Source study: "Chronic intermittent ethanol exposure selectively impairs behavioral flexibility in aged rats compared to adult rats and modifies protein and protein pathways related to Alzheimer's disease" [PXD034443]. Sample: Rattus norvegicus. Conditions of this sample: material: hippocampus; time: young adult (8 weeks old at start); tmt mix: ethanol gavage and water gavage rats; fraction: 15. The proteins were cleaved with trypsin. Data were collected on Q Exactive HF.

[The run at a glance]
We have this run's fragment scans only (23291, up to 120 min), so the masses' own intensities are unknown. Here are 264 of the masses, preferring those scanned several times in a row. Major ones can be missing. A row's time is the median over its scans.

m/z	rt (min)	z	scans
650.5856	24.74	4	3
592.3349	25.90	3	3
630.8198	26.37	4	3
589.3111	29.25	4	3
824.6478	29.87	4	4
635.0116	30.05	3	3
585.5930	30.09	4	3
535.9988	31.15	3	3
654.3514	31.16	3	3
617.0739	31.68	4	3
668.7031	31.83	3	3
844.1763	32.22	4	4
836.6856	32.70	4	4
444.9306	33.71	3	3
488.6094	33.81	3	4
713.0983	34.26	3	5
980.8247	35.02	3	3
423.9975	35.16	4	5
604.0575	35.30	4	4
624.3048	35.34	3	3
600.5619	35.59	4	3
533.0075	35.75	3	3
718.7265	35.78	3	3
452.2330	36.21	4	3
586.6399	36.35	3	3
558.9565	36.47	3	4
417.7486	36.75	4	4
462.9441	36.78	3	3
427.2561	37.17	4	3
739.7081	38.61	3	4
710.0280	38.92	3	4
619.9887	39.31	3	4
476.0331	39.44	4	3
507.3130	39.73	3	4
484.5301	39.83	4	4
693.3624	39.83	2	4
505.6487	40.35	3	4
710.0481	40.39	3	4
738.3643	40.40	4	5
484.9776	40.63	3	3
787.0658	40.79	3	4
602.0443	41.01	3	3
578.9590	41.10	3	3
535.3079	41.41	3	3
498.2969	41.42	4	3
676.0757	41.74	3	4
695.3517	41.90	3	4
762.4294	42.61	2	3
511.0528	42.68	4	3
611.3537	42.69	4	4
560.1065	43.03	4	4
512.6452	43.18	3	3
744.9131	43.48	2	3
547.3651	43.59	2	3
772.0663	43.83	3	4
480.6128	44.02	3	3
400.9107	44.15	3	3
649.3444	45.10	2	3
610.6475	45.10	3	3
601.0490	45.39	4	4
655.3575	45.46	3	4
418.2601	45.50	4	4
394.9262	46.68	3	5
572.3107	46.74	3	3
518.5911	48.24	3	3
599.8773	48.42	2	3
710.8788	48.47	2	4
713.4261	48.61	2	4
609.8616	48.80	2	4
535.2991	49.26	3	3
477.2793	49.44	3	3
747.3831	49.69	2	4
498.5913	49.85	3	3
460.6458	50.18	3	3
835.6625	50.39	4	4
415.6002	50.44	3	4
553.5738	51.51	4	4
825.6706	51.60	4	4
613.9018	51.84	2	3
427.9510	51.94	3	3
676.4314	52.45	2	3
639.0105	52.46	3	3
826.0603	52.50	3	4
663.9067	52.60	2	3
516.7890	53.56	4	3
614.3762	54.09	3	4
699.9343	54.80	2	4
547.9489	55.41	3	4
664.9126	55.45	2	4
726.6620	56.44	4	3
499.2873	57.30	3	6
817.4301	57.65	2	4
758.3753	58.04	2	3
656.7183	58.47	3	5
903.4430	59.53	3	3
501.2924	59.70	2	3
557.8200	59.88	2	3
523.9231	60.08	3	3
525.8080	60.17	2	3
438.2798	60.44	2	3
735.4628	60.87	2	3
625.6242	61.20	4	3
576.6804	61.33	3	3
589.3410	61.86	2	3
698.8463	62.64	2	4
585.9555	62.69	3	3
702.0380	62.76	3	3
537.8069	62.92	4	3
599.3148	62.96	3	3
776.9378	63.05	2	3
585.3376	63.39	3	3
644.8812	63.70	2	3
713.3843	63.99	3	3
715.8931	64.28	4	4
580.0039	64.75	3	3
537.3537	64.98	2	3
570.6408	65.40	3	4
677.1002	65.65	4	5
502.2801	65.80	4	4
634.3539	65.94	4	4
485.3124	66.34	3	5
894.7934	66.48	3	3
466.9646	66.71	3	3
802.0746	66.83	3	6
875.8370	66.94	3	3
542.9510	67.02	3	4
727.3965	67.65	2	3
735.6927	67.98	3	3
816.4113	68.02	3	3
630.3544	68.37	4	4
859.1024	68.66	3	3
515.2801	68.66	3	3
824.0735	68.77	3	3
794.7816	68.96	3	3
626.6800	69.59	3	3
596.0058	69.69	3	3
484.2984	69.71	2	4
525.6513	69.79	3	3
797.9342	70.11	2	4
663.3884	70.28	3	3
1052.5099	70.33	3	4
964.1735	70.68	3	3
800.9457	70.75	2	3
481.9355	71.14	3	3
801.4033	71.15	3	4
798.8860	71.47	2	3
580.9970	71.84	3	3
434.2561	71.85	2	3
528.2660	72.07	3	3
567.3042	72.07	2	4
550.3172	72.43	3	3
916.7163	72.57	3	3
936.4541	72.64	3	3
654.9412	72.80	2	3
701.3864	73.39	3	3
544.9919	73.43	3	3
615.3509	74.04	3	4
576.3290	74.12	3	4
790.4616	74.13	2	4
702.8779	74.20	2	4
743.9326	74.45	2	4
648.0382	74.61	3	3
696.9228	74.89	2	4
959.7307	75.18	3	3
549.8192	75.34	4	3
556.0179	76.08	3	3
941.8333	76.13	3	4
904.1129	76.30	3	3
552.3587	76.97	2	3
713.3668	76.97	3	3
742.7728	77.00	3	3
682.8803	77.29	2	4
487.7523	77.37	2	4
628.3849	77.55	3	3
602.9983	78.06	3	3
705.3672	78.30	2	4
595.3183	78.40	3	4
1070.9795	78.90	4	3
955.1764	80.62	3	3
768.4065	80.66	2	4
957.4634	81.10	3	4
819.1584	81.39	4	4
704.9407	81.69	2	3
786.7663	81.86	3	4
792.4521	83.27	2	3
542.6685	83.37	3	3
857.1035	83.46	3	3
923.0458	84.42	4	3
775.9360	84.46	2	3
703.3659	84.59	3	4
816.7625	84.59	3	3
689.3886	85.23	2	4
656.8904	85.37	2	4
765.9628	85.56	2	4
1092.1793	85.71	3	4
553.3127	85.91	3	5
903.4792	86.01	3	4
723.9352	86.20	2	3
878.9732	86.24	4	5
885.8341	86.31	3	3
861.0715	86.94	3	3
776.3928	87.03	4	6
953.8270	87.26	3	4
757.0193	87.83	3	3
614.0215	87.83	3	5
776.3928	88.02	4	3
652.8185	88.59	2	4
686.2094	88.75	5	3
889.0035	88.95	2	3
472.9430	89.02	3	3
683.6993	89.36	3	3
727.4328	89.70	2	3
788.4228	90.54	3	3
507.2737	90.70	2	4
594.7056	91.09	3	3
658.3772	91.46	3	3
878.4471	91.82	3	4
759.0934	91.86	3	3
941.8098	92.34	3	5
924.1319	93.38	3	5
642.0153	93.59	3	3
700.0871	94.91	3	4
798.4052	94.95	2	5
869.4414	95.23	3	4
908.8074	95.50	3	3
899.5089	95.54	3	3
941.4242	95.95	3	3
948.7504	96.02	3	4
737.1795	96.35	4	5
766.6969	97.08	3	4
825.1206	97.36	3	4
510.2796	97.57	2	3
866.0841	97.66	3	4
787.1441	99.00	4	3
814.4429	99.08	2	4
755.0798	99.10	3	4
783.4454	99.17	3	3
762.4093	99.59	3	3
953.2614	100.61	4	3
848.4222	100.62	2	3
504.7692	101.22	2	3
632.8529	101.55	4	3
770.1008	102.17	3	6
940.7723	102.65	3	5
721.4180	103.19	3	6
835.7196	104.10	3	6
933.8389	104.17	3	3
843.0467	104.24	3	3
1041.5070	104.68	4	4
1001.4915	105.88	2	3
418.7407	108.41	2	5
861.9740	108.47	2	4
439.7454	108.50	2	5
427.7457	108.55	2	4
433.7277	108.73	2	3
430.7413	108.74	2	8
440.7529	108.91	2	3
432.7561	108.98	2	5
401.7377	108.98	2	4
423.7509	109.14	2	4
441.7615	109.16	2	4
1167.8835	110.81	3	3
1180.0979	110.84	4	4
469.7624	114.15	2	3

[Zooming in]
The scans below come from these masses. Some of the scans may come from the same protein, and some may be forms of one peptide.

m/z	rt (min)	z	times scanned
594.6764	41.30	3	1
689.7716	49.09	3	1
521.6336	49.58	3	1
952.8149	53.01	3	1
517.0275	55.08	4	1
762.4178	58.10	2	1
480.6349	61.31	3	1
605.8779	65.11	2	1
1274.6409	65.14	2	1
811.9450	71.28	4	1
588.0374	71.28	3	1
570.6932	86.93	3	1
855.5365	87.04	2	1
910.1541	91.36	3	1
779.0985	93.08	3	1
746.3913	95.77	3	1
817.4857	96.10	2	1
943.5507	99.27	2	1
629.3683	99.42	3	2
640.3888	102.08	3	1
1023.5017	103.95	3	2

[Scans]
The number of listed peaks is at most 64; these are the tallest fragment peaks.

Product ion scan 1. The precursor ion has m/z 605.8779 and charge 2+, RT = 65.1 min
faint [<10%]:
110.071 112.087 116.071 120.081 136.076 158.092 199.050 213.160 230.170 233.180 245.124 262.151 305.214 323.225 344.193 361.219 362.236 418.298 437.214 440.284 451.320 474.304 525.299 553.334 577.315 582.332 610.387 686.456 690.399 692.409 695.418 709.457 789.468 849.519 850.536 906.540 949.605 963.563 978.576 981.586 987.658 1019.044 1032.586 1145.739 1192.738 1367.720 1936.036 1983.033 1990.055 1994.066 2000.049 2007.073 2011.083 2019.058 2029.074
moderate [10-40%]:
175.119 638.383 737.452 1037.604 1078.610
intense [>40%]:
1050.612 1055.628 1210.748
Peptide: [+304.2071]-GYLVIVSR [99%]
Labelled peaks:
m/z 1210.748: precursor
m/z 737.452: b(4)
m/z 175.119: y(1)
m/z 638.383: b(3)
m/z 850.536: b(5)
m/z 305.214: cleaved tag
m/z 245.124: y(2)-NH3
m/z 525.299: b(2)
m/z 158.092: y(1)-NH3
m/z 949.605: b(6)
m/z 112.087: Imm-R-NH3
m/z 262.151: y(2)
m/z 136.076: Imm-Y
m/z 849.519: y(7)
m/z 362.236: b(1)
m/z 686.456: y(6)
m/z 474.304: y(4)
m/z 344.193: y(3)-NH3
m/z 361.219: y(3)
m/z 610.387: a(3)
m/z 709.457: a(4)

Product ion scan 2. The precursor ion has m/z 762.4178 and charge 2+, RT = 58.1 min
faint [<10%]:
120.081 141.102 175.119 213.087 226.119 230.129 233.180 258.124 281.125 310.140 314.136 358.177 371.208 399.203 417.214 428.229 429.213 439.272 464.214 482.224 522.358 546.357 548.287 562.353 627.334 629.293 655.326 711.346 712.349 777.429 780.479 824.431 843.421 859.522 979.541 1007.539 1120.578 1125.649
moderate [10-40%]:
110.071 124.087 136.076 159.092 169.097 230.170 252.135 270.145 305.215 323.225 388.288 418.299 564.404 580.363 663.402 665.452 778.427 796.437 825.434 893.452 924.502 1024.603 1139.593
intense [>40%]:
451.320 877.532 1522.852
Peptide: unidentified

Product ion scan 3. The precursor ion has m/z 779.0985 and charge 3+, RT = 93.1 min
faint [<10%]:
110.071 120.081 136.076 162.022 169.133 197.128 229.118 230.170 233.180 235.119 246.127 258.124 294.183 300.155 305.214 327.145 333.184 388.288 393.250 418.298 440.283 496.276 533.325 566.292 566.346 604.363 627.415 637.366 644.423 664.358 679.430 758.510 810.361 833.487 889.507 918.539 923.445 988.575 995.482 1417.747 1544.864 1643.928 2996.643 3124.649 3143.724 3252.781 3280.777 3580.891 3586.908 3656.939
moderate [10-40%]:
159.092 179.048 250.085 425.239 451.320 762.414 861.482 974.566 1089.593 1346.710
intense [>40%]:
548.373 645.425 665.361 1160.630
Peptide: [+304.2071]-TC[+57.0215]VPVLDAWAC[+57.0215]LPPK[+304.2071] [99%]
Labelled peaks:
m/z 645.425: y(3)
m/z 665.361: b(3)
m/z 1160.630: b(8)
m/z 548.373: y(2)
m/z 861.482: b(5)
m/z 159.092: Imm-W
m/z 451.320: y(1)
m/z 1089.593: b(7)
m/z 425.239: internal PVLD
m/z 974.566: b(6)
m/z 762.414: b(4)
m/z 1346.710: b(9)
m/z 566.292: b(2)
m/z 637.366: a(3)
m/z 169.133: internal VP-CO
m/z 305.214: cleaved tag
m/z 197.128: internal VP
m/z 1417.747: b(10)
m/z 758.510: y(4)
m/z 833.487: a(5)
m/z 496.276: internal PVLDA
m/z 258.124: internal AW
m/z 300.155: internal LDA
m/z 918.539: y(5)
m/z 229.118: internal LD
m/z 627.415: y(3)-H2O

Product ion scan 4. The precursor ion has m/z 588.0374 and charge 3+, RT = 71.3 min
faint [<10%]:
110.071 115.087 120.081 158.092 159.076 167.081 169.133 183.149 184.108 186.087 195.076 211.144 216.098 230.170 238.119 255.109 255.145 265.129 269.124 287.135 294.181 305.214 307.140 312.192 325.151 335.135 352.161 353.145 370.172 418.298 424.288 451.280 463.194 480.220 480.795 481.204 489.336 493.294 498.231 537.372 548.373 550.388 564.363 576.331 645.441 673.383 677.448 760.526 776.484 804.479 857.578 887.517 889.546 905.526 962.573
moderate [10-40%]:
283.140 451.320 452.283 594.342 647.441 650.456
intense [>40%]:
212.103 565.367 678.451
Peptide: [+304.2071]-TSTPLTPLPVK[+304.2071] [99%]
Labelled peaks:
m/z 647.441: y(3)
m/z 594.342: b(3)
m/z 451.320: y(1)
m/z 804.479: b(5)
m/z 905.526: b(6)
m/z 576.331: b(3)-H2O
m/z 550.388: y(2)
m/z 887.517: b(6)-H2O
m/z 305.214: cleaved tag
m/z 857.578: y(5)
m/z 776.484: a(5)
m/z 760.526: y(4)
m/z 493.294: b(2)
m/z 673.383: b(4)-H2O

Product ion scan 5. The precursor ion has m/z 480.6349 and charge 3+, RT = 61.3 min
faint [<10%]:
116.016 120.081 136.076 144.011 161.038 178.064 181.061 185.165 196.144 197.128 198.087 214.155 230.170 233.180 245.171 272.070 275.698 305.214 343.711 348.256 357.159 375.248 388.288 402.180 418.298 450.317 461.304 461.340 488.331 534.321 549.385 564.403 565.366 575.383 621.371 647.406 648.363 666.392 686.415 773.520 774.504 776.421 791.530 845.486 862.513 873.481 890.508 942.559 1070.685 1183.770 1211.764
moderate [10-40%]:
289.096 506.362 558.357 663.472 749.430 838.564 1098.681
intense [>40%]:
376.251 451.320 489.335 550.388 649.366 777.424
Peptide: [+304.2071]-AIC[+57.0215]QLVK[+304.2071] [99%]
Labelled peaks:
m/z 489.335: b(2)
m/z 451.320: y(1)
m/z 550.388: y(2)
m/z 376.251: b(1)
m/z 777.424: b(4)
m/z 649.366: b(3)
m/z 663.472: y(3)
m/z 749.430: a(4)
m/z 289.096: internal C[+57.0215]Q
m/z 890.508: b(5)
m/z 305.214: cleaved tag
m/z 621.371: a(3)
m/z 461.340: a(2)
m/z 348.256: a(1)
m/z 774.504: y(4)-NH3
m/z 862.513: a(5)
m/z 791.530: y(4)
m/z 773.520: y(4)-H2O
m/z 275.698: y(2)^2
m/z 873.481: b(5)-NH3
m/z 402.180: internal IC[+57.0215]Q

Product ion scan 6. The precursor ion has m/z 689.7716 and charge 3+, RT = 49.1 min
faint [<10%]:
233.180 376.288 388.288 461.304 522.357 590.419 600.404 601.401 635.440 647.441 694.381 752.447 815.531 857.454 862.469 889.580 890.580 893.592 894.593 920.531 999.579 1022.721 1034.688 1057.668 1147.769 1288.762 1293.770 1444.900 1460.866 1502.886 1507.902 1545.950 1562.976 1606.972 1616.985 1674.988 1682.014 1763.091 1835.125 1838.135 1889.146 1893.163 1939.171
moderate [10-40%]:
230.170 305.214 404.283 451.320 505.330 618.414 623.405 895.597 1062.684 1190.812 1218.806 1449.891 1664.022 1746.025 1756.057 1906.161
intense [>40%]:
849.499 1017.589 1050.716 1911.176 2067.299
Peptide: [+304.2071]-VTIK[+304.2071]PAPETAK[+304.2071] [99%]
Labelled peaks:
m/z 2067.299: precursor
m/z 1017.589: y(7)
m/z 849.499: y(5)
m/z 1050.716: b(4)
m/z 1218.806: b(6)
m/z 404.283: b(1)
m/z 1664.022: y(10)
m/z 1449.891: y(8)
m/z 623.405: y(3)
m/z 305.214: cleaved tag
m/z 1190.812: a(6)
m/z 451.320: y(1)
m/z 618.414: b(3)
m/z 505.330: b(2)
m/z 1022.721: a(4)
m/z 1444.900: b(8)
m/z 522.357: y(2)
m/z 920.531: y(6)
m/z 376.288: a(1)
m/z 1147.769: b(5)
m/z 1545.950: b(9)
m/z 1616.985: b(10)
m/z 647.441: internal TIK[+304.2071]
m/z 752.447: y(4)
m/z 1562.976: y(9)
m/z 601.401: internal K[+304.2071]PA
m/z 999.579: y(7)-H2O
m/z 590.419: a(3)
m/z 600.404: b(3)-H2O

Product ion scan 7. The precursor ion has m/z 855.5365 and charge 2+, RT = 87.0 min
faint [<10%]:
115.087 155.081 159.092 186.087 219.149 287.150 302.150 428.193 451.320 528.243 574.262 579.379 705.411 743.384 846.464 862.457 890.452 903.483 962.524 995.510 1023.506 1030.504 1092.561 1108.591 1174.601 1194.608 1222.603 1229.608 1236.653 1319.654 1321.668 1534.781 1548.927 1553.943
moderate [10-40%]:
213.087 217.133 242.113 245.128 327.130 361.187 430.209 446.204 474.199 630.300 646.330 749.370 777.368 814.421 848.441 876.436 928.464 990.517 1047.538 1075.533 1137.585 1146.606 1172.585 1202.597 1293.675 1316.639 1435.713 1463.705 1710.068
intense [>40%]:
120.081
Peptide: [+304.2071]-TAIDLSLLGAK[+304.2071] [90%]
Labelled peaks:
m/z 1710.068: precursor
m/z 705.411: b(4)
m/z 579.379: y(3)
m/z 451.320: y(1)

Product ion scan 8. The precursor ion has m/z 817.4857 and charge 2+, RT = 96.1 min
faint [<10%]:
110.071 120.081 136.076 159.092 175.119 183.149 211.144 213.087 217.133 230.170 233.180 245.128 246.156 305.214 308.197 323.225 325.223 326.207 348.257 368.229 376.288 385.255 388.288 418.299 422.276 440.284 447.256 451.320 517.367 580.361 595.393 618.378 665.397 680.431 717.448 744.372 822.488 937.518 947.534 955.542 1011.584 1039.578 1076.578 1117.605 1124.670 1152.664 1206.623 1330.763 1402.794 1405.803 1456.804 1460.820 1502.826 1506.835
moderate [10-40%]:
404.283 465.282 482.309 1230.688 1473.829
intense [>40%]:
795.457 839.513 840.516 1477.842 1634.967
Peptide: [+304.2071]-VLYDPFLPPLR [99%]
Labelled peaks:
m/z 839.513: y(7)
m/z 795.457: b(4)
m/z 465.282: y(4)-NH3
m/z 404.283: b(1)
m/z 482.309: y(4)
m/z 1230.688: y(10)
m/z 175.119: y(1)
m/z 120.081: Imm-F
m/z 517.367: b(2)
m/z 376.288: a(1)
m/z 305.214: cleaved tag
m/z 1039.578: b(6)
m/z 680.431: b(3)
m/z 1152.664: b(7)
m/z 136.076: Imm-Y
m/z 822.488: y(7)-NH3
m/z 1117.605: y(9)
m/z 1011.584: a(6)
m/z 368.229: y(3)-NH3
m/z 1124.670: a(7)
m/z 211.144: internal LP
m/z 308.197: internal LPP
m/z 595.393: y(5)
m/z 183.149: internal LP-CO
m/z 245.128: internal PF
m/z 937.518: y(8)-NH3
m/z 217.133: internal PF-CO
m/z 385.255: y(3)
m/z 213.087: internal DP

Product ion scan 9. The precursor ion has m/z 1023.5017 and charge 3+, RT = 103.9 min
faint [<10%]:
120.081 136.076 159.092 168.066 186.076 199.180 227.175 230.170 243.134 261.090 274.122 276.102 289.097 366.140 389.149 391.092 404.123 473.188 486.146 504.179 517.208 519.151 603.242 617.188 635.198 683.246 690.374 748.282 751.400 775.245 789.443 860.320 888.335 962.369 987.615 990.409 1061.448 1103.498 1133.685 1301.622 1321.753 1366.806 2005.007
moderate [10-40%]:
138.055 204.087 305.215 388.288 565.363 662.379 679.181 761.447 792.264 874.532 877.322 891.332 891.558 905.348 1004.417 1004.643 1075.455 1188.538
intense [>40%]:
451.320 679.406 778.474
Peptide: IC[+57.0215]QDC[+57.0215]DLVALLEDDSGMELLVNNK[+304.2071] [99%]
Labelled peaks:
m/z 679.406: y(3)
m/z 778.474: y(4)
m/z 451.320: y(1)
m/z 891.558: y(5)
m/z 565.363: y(2)
m/z 1075.455: b(9)
m/z 792.264: b(6)
m/z 1004.417: b(8)
m/z 1188.538: b(10)
m/z 905.348: b(7)
m/z 662.379: y(3)-NH3
m/z 1004.643: y(6)
m/z 761.447: y(4)-NH3
m/z 305.215: cleaved tag
m/z 874.532: y(5)-NH3
m/z 1133.685: y(7)
m/z 404.123: internal C[+57.0215]QD
m/z 274.122: b(2)
m/z 243.134: internal LE
m/z 504.179: internal DC[+57.0215]DL
m/z 1301.622: b(11)
m/z 289.097: internal C[+57.0215]Q
m/z 473.188: internal LEDD
m/z 389.149: internal C[+57.0215]DL
m/z 391.092: internal DC[+57.0215]D
m/z 199.180: internal LL-CO
m/z 775.245: b(6)-NH3
m/z 227.175: internal LL
m/z 987.615: y(6)-NH3
m/z 261.090: internal ME
m/z 517.208: b(4)
m/z 276.102: internal SGM
m/z 1321.753: y(9)
m/z 519.151: internal QDC[+57.0215]D

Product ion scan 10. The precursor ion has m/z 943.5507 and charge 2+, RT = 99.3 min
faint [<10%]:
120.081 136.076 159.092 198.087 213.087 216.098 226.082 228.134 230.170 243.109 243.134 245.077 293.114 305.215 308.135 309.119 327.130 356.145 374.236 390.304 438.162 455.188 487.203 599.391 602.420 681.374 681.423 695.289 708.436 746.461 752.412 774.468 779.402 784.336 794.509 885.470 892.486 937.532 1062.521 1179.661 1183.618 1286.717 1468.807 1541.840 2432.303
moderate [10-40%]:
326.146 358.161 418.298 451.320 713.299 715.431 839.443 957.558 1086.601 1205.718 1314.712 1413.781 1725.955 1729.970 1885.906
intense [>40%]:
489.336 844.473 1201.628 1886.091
Peptide: [+304.2071]-IGPLFEELMTK[+304.2071] [60%] or something unlisted [40%]
Labelled peaks:
m/z 1886.091: precursor
m/z 1314.712: y(8)
m/z 418.298: b(1)
m/z 451.320: y(1)
m/z 120.081: Imm-F
m/z 305.215: cleaved tag
m/z 1468.807: y(10)
m/z 390.304: a(1)

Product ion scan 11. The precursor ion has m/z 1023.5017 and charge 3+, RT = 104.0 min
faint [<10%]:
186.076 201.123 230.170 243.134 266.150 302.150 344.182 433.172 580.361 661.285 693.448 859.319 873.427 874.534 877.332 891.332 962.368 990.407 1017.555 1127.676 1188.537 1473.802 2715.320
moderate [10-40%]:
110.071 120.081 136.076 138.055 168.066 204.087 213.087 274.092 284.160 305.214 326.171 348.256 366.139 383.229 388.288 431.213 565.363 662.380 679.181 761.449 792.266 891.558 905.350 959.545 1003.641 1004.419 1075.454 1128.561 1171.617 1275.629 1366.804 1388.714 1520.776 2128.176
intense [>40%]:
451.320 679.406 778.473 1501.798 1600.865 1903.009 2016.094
The same precursor as scan 9 and at about the same time. The peaks in common include scan 9's b(8), b(9), b(10), y(1), y(2), y(3), y(4) and y(5).
Peptide: IC[+57.0215]QDC[+57.0215]DLVALLEDDSGMELLVNNK[+304.2071] [90%]
Labelled peaks:
m/z 679.406: y(3)
m/z 451.320: y(1)
m/z 778.473: y(4)
m/z 891.558: y(5)
m/z 565.363: y(2)
m/z 1075.454: b(9)
m/z 792.266: b(6)
m/z 905.350: b(7)
m/z 1004.419: b(8)
m/z 662.380: y(3)-NH3
m/z 305.214: cleaved tag
m/z 761.449: y(4)-NH3
m/z 1188.537: b(10)
m/z 874.534: y(5)-NH3

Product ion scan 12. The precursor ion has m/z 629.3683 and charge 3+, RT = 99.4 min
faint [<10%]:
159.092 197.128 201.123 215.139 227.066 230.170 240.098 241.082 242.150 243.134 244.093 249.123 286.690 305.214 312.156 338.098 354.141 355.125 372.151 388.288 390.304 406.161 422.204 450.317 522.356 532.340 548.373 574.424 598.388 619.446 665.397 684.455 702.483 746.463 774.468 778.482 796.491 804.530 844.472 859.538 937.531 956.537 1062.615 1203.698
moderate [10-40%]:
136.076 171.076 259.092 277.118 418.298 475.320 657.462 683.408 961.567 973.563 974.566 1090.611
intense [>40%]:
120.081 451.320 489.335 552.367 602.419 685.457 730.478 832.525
Peptide: [+304.2071]-IGPLFEELMTK[+304.2071] [99%]
Labelled peaks:
m/z 685.457: b(4)
m/z 120.081: Imm-F
m/z 552.367: y(2)
m/z 832.525: b(5)
m/z 451.320: y(1)
m/z 418.298: b(1)
m/z 1090.611: b(7)
m/z 683.408: y(3)
m/z 475.320: b(2)
m/z 961.567: b(6)
m/z 277.118: internal FE
m/z 657.462: a(4)
m/z 259.092: internal EE
m/z 305.214: cleaved tag
m/z 665.397: y(3)-H2O
m/z 804.530: a(5)
m/z 796.491: y(4)
m/z 406.161: internal FEE
m/z 390.304: a(1)
m/z 249.123: internal FE-CO
m/z 241.082: internal EE-H2O
m/z 243.134: internal EL
m/z 778.482: y(4)-H2O
m/z 1062.615: a(7)
m/z 215.139: internal EL-CO
m/z 1203.698: b(8)

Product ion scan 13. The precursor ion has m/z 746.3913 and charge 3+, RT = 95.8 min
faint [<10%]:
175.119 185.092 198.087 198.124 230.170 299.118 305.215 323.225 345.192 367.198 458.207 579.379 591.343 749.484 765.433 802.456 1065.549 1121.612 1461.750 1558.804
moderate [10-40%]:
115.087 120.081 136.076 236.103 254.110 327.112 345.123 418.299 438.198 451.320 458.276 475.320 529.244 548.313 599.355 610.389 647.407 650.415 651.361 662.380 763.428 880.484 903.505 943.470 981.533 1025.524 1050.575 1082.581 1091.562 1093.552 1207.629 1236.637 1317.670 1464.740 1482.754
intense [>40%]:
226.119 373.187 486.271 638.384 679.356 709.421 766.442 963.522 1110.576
Peptide: [+304.2071]-WGMPPQDAFTTQWLVR [90%]
Labelled peaks:
m/z 679.356: b(3)
m/z 120.081: Imm-F
m/z 548.313: b(2)
m/z 1050.575: y(8)
m/z 903.505: y(7)
m/z 651.361: a(3)
m/z 1236.637: y(10)
m/z 305.215: cleaved tag
m/z 175.119: y(1)
m/z 1558.804: y(13)
m/z 802.456: y(6)
m/z 1121.612: y(9)
m/z 1461.750: y(12)

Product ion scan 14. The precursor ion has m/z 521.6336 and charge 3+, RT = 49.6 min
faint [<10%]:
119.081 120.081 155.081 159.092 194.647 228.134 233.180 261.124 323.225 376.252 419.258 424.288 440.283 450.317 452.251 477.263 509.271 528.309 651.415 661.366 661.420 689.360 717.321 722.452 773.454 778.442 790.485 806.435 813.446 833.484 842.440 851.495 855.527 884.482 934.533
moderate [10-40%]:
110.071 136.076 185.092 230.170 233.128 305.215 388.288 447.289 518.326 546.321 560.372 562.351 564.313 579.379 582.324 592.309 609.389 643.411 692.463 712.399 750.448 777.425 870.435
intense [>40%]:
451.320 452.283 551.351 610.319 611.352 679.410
Peptide: [+304.2071]-FVQATTC[+57.0215]K[+304.2071] [99%]
Labelled peaks:
m/z 451.320: y(1)
m/z 551.351: b(2)
m/z 452.283: b(1)
m/z 679.410: b(3)
m/z 611.352: y(2)
m/z 712.399: y(3)
m/z 305.215: cleaved tag
m/z 750.448: b(4)
m/z 120.081: Imm-F
m/z 813.446: y(4)
m/z 424.288: a(1)
m/z 833.484: b(5)-H2O
m/z 934.533: b(6)-H2O
m/z 651.415: a(3)
m/z 884.482: y(5)
m/z 228.134: internal VQ
m/z 851.495: b(5)
m/z 722.452: a(4)

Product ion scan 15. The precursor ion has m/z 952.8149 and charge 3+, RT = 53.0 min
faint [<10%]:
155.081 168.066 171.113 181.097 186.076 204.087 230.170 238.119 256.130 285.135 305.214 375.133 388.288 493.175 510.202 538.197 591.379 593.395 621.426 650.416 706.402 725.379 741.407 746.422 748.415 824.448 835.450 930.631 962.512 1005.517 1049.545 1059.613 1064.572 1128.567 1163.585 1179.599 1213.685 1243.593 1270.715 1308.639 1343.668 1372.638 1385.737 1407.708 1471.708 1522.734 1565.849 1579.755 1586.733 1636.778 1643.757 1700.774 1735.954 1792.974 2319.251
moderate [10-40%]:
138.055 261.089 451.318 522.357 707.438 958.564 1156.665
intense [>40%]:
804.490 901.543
Peptide: [+42.0106]-AM[+15.9949]NYSAK[+304.2071]DEVDGGPTGPPGGAAK[+304.2071] [99%]
Labelled peaks:
m/z 901.543: y(7)
m/z 804.490: y(6)
m/z 958.564: y(8)
m/z 261.089: b(2)
m/z 1156.665: y(10)
m/z 451.318: y(1)
m/z 707.438: y(5)
m/z 522.357: y(2)
m/z 375.133: b(3)
m/z 650.416: y(4)
m/z 538.197: b(4)
m/z 1128.567: b(7)
m/z 1700.774: b(13)
m/z 593.395: y(3)
m/z 155.081: internal GP
m/z 1372.638: b(9)
m/z 1471.708: b(10)
m/z 1243.593: b(8)
m/z 1586.733: b(11)
m/z 1522.734: b(11)-CH4SO
m/z 1308.639: b(9)-CH4SO
m/z 1213.685: y(11)
m/z 1636.778: b(13)-CH4SO
m/z 1179.599: b(8)-CH4SO
m/z 305.214: cleaved tag
m/z 238.119: internal GPT-H2O
m/z 1064.572: b(7)-CH4SO
m/z 1270.715: y(12)
m/z 510.202: a(4)
m/z 1643.757: b(12)
m/z 706.402: internal SAK[+304.2071]D
m/z 1059.613: y(9)
m/z 591.379: internal SAK[+304.2071]
m/z 256.130: internal GPT
m/z 1385.737: y(13)
m/z 1407.708: b(10)-CH4SO
m/z 2319.251: y(19)
m/z 748.415: internal AK[+304.2071]DE
m/z 1579.755: b(12)-CH4SO

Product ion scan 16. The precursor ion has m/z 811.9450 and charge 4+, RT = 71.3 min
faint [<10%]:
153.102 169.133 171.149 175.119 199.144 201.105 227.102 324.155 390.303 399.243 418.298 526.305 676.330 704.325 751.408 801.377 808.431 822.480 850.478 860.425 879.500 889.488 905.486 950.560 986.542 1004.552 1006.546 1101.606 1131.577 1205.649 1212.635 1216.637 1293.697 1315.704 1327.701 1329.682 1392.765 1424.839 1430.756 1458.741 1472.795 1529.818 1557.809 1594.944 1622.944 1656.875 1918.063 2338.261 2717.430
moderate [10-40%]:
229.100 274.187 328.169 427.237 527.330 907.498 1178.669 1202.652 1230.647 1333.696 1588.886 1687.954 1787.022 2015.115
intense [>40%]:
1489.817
Peptide: unidentified

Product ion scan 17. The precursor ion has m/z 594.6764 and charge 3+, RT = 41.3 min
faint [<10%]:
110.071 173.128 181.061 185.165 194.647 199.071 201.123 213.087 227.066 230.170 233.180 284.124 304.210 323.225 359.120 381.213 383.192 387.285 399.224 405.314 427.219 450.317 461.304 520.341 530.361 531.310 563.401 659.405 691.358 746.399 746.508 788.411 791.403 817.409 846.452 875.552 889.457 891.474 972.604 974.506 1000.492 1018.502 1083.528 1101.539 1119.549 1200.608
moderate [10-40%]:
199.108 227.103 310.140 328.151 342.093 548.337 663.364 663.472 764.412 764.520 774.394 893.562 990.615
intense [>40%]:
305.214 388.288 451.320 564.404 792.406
Peptide: EDDK[+304.2071]PETVIK[+304.2071] [99%]
Labelled peaks:
m/z 564.404: y(2)
m/z 451.320: y(1)
m/z 792.406: b(4)
m/z 305.214: cleaved tag
m/z 764.520: y(4)
m/z 227.103: internal PE
m/z 774.394: b(4)-H2O
m/z 663.472: y(3)
m/z 310.140: internal PET-H2O
m/z 328.151: internal PET
m/z 199.108: internal PE-CO
m/z 990.615: y(6)
m/z 764.412: a(4)
m/z 548.337: internal DK[+304.2071]
m/z 663.364: internal DDK[+304.2071]
m/z 893.562: y(5)
m/z 342.093: b(3)-H2O
m/z 173.128: internal TV-CO
m/z 227.066: b(2)-H2O
m/z 972.604: y(6)-H2O
m/z 427.219: internal PETV
m/z 875.552: y(5)-H2O
m/z 1101.539: b(7)-H2O
m/z 201.123: internal TV
m/z 889.457: b(5)
m/z 1018.502: b(6)
m/z 1119.549: b(7)
m/z 1000.492: b(6)-H2O
m/z 520.341: internal DK[+304.2071]-CO
m/z 530.361: internal K[+304.2071]P
m/z 1200.608: b(8)-H2O
m/z 746.508: y(4)-H2O
m/z 659.405: internal K[+304.2071]PE

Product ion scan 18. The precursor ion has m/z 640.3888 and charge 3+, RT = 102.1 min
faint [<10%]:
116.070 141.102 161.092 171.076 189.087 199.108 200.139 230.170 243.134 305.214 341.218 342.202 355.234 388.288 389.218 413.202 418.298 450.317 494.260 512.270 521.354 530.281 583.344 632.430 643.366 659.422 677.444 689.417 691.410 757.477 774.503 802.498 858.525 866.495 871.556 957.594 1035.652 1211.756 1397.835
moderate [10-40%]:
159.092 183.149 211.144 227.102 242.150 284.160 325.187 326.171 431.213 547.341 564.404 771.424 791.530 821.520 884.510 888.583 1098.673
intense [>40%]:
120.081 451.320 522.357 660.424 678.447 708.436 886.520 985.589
Peptide: STLEVLQLFPINIK[+304.2071] [99%]
Labelled peaks:
m/z 451.320: y(1)
m/z 678.447: y(3)
m/z 120.081: Imm-F
m/z 888.583: y(5)
m/z 564.404: y(2)
m/z 325.187: internal PIN
m/z 884.510: b(8)
m/z 431.213: b(4)
m/z 284.160: b(3)-H2O
m/z 791.530: y(4)
m/z 771.424: b(7)
m/z 530.281: b(5)
m/z 643.366: b(6)
m/z 1035.652: y(6)
m/z 305.214: cleaved tag
m/z 871.556: y(5)-NH3
m/z 355.234: internal LQL
m/z 342.202: internal LEV
m/z 189.087: b(2)
m/z 512.270: b(5)-H2O
m/z 341.218: internal VLQ
m/z 389.218: internal QLF
m/z 161.092: a(2)
m/z 413.202: b(4)-H2O
m/z 866.495: b(8)-H2O
m/z 774.503: y(4)-NH3
m/z 171.076: b(2)-H2O

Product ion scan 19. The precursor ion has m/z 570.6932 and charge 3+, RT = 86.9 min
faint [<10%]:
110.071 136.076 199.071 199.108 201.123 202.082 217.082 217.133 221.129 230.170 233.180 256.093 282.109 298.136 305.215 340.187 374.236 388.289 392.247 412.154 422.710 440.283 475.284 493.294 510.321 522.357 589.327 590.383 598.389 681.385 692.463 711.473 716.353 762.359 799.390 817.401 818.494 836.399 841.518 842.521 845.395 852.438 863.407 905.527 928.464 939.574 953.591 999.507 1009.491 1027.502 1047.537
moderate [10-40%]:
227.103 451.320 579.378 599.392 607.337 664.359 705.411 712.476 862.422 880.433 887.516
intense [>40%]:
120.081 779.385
The same neutral mass as scan 7, in a different charge state and at about the same time. Shared peaks include scan 7's b(4), y(1) and y(3).
Peptide: [+304.2071]-TAIDLSLLGAK[+304.2071] [99%]
Labelled peaks:
m/z 451.320: y(1)
m/z 705.411: b(4)
m/z 887.516: b(6)-H2O
m/z 579.378: y(3)
m/z 905.527: b(6)
m/z 590.383: b(3)
m/z 305.215: cleaved tag
m/z 692.463: y(4)
m/z 818.494: b(5)
m/z 522.357: y(2)
m/z 374.236: y(8)^3

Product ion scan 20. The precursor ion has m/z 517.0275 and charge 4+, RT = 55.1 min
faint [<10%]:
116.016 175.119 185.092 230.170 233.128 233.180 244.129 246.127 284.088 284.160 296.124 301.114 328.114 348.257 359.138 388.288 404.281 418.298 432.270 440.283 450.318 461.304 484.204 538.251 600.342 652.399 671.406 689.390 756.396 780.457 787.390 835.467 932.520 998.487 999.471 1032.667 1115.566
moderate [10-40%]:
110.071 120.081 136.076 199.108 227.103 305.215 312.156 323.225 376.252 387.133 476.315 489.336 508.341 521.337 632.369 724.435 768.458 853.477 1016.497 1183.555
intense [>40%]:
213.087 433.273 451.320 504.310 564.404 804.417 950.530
Peptide: [+304.2071]-AGAQGDPDVPEC[+57.0215]LK[+304.2071] [99%]
Labelled peaks:
m/z 451.320: y(1)
m/z 504.310: b(3)
m/z 433.273: b(2)
m/z 213.087: internal DP
m/z 804.417: b(6)
m/z 950.530: y(5)
m/z 564.404: y(2)
m/z 724.435: y(3)
m/z 227.103: internal PE
m/z 1016.497: b(8)
m/z 632.369: b(4)
m/z 376.252: b(1)
m/z 199.108: internal PE-CO
m/z 387.133: internal PEC[+57.0215]
m/z 305.215: cleaved tag
m/z 476.315: a(3)
m/z 312.156: internal PDV
m/z 853.477: y(4)
m/z 689.390: b(5)
m/z 787.390: b(6)-NH3
m/z 1115.566: b(9)
m/z 185.092: internal DP-CO
m/z 328.114: internal DPD
m/z 999.471: b(8)-NH3
m/z 998.487: b(8)-H2O
m/z 932.520: y(5)-H2O
m/z 835.467: y(4)-H2O
m/z 301.114: internal QGD
m/z 538.251: internal PDVPE
m/z 348.257: a(1)

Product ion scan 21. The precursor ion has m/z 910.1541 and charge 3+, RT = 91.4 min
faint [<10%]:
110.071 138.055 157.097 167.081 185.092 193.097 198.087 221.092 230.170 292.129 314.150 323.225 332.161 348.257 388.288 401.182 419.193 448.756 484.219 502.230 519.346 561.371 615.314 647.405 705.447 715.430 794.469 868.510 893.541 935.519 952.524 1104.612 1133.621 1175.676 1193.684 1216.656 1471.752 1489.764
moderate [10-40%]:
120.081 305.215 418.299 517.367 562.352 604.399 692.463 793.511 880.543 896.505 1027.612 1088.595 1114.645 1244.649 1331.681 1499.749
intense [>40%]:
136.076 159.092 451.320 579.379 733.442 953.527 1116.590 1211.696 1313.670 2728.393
Peptide: [+304.2071]-LVSEYGYQSWPSFSTLQK[+304.2071] [99%]
Labelled peaks:
m/z 953.527: b(6)
m/z 1211.696: y(8)
m/z 136.076: Imm-Y
m/z 159.092: Imm-W
m/z 451.320: y(1)
m/z 1313.670: b(9)-H2O
m/z 733.442: b(4)
m/z 579.379: y(2)
m/z 1116.590: b(7)
m/z 896.505: b(5)
m/z 1331.681: b(9)
m/z 880.543: y(5)
m/z 1244.649: b(8)
m/z 692.463: y(3)
m/z 1499.749: b(10)-H2O
m/z 517.367: b(2)
m/z 1088.595: a(7)
m/z 418.299: b(1)
m/z 793.511: y(4)
m/z 120.081: Imm-F
m/z 562.352: y(2)-NH3
m/z 1027.612: y(6)
m/z 1114.645: y(7)
m/z 604.399: b(3)
m/z 305.215: cleaved tag
m/z 185.092: internal PS
m/z 314.150: internal PSF-H2O
m/z 193.097: internal YG-CO
m/z 167.081: internal PS-H2O
m/z 292.129: internal YQ
m/z 1193.684: y(8)-H2O
m/z 868.510: a(5)
m/z 221.092: internal YG
m/z 332.161: internal PSF
m/z 157.097: internal PS-CO
m/z 1216.656: a(8)
m/z 935.519: b(6)-H2O
m/z 705.447: a(4)
m/z 419.193: internal PSFS
m/z 715.430: b(4)-H2O
m/z 561.371: y(2)-H2O

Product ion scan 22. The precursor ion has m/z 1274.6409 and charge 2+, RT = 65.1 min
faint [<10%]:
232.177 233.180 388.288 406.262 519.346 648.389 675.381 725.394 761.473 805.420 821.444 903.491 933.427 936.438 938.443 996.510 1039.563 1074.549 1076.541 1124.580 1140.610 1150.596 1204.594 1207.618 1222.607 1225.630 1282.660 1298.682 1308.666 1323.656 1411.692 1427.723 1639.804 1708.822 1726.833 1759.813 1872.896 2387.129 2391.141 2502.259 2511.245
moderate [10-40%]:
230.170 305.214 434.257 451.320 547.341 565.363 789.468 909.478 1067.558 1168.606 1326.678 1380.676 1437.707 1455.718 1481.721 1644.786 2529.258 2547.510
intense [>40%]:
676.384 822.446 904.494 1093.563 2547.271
Peptide: [+304.2071]-EIEIDYTGTEPSSPC[+57.0215]NK[+304.2071] [99%]
Labelled peaks:
m/z 1093.563: y(7)
m/z 822.446: y(4)
m/z 904.494: b(5)
m/z 676.384: b(3)
m/z 1455.718: b(10)
m/z 434.257: b(1)
m/z 789.468: b(4)
m/z 1067.558: b(6)
m/z 909.478: y(5)
m/z 1168.606: b(7)
m/z 547.341: b(2)
m/z 451.320: y(1)
m/z 1380.676: y(10)
m/z 1437.707: b(10)-H2O
m/z 1326.678: b(9)
m/z 565.363: y(2)
m/z 1644.786: y(12)
m/z 1481.721: y(11)
m/z 305.214: cleaved tag
m/z 1222.607: y(8)
m/z 1204.594: y(8)-H2O
m/z 1225.630: b(8)
m/z 1308.666: b(9)-H2O
m/z 996.510: y(6)
m/z 1039.563: a(6)
m/z 1759.813: y(13)
m/z 1150.596: b(7)-H2O
m/z 1076.541: y(7)-NH3
m/z 1323.656: y(9)
m/z 648.389: a(3)
m/z 761.473: a(4)
m/z 1708.822: b(13)-H2O
m/z 725.394: y(3)
m/z 1726.833: b(13)
m/z 1427.723: a(10)
m/z 519.346: a(2)
m/z 406.262: a(1)
m/z 1639.804: b(12)
m/z 805.420: y(4)-NH3
m/z 1298.682: a(9)
m/z 1872.896: y(14)
m/z 1207.618: b(8)-H2O
m/z 1140.610: a(7)

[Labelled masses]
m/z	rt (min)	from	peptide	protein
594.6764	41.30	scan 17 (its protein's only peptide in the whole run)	EDDK[+304.2071]PETVIK[+304.2071]	Ak3 (rests on one peptide)
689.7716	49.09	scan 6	[+304.2071]-VTIK[+304.2071]PAPETAK[+304.2071]	Complement C3 (A6KQR3)
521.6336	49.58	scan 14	[+304.2071]-FVQATTC[+57.0215]K[+304.2071]	Mical3
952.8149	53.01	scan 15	[+42.0106]-AM[+15.9949]NYSAK[+304.2071]DEVDGGPTGPPGGAAK[+304.2071]	Tmem30a
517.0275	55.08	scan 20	[+304.2071]-AGAQGDPDVPEC[+57.0215]LK[+304.2071]	Ubr4
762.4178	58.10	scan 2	unassigned	-
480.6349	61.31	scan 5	[+304.2071]-AIC[+57.0215]QLVK[+304.2071]	Wdr37
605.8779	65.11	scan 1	[+304.2071]-GYLVIVSR	Vps11
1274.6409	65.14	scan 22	[+304.2071]-EIEIDYTGTEPSSPC[+57.0215]NK[+304.2071]	Tmem30a
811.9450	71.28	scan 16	unassigned	-
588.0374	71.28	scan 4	[+304.2071]-TSTPLTPLPVK[+304.2071]	Mical3
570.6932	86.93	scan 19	[+304.2071]-TAIDLSLLGAK[+304.2071]	Mical3
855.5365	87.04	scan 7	[+304.2071]-TAIDLSLLGAK[+304.2071]	Mical3
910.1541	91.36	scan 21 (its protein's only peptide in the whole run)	[+304.2071]-LVSEYGYQSWPSFSTLQK[+304.2071]	Manba (rests on one peptide)
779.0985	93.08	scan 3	[+304.2071]-TC[+57.0215]VPVLDAWAC[+57.0215]LPPK[+304.2071]	Elp1
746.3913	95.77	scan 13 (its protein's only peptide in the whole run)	[+304.2071]-WGMPPQDAFTTQWLVR	Chd3 (rests on one peptide)
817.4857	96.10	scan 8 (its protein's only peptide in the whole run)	[+304.2071]-VLYDPFLPPLR	Ca11 (rests on one peptide)
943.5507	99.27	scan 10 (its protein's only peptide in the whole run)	[+304.2071]-IGPLFEELMTK[+304.2071] (uncertain)	C5h8orf34, if the peptide is right (rests on one peptide)
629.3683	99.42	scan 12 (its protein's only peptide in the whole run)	[+304.2071]-IGPLFEELMTK[+304.2071]	C5h8orf34 (rests on one peptide)
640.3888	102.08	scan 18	STLEVLQLFPINIK[+304.2071]	Ubr4
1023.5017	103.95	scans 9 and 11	IC[+57.0215]QDC[+57.0215]DLVALLEDDSGMELLVNNK[+304.2071]	Ubr4

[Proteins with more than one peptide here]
- Scans 4, 7, 14 and 19: 3 peptides of F-actin monooxygenase (Mical3, A0A8I6A4K7). These scans cover residues 19-26, 101-111 and 1493-1503 of its 2200 residues.
- Scans 9, 11, 18 and 20: 3 peptides of E3 ubiquitin-protein ligase UBR4 (Ubr4, Q2TL32). These scans cover residues 768-781, 2139-2152 and 4401-4424 of its 5194 residues.
- Scans 15 and 22: 2 peptides of Cell cycle control protein (Tmem30a, A0A0G2JXG3). These scans cover residues 2-24 and 77-93 of its 364 residues.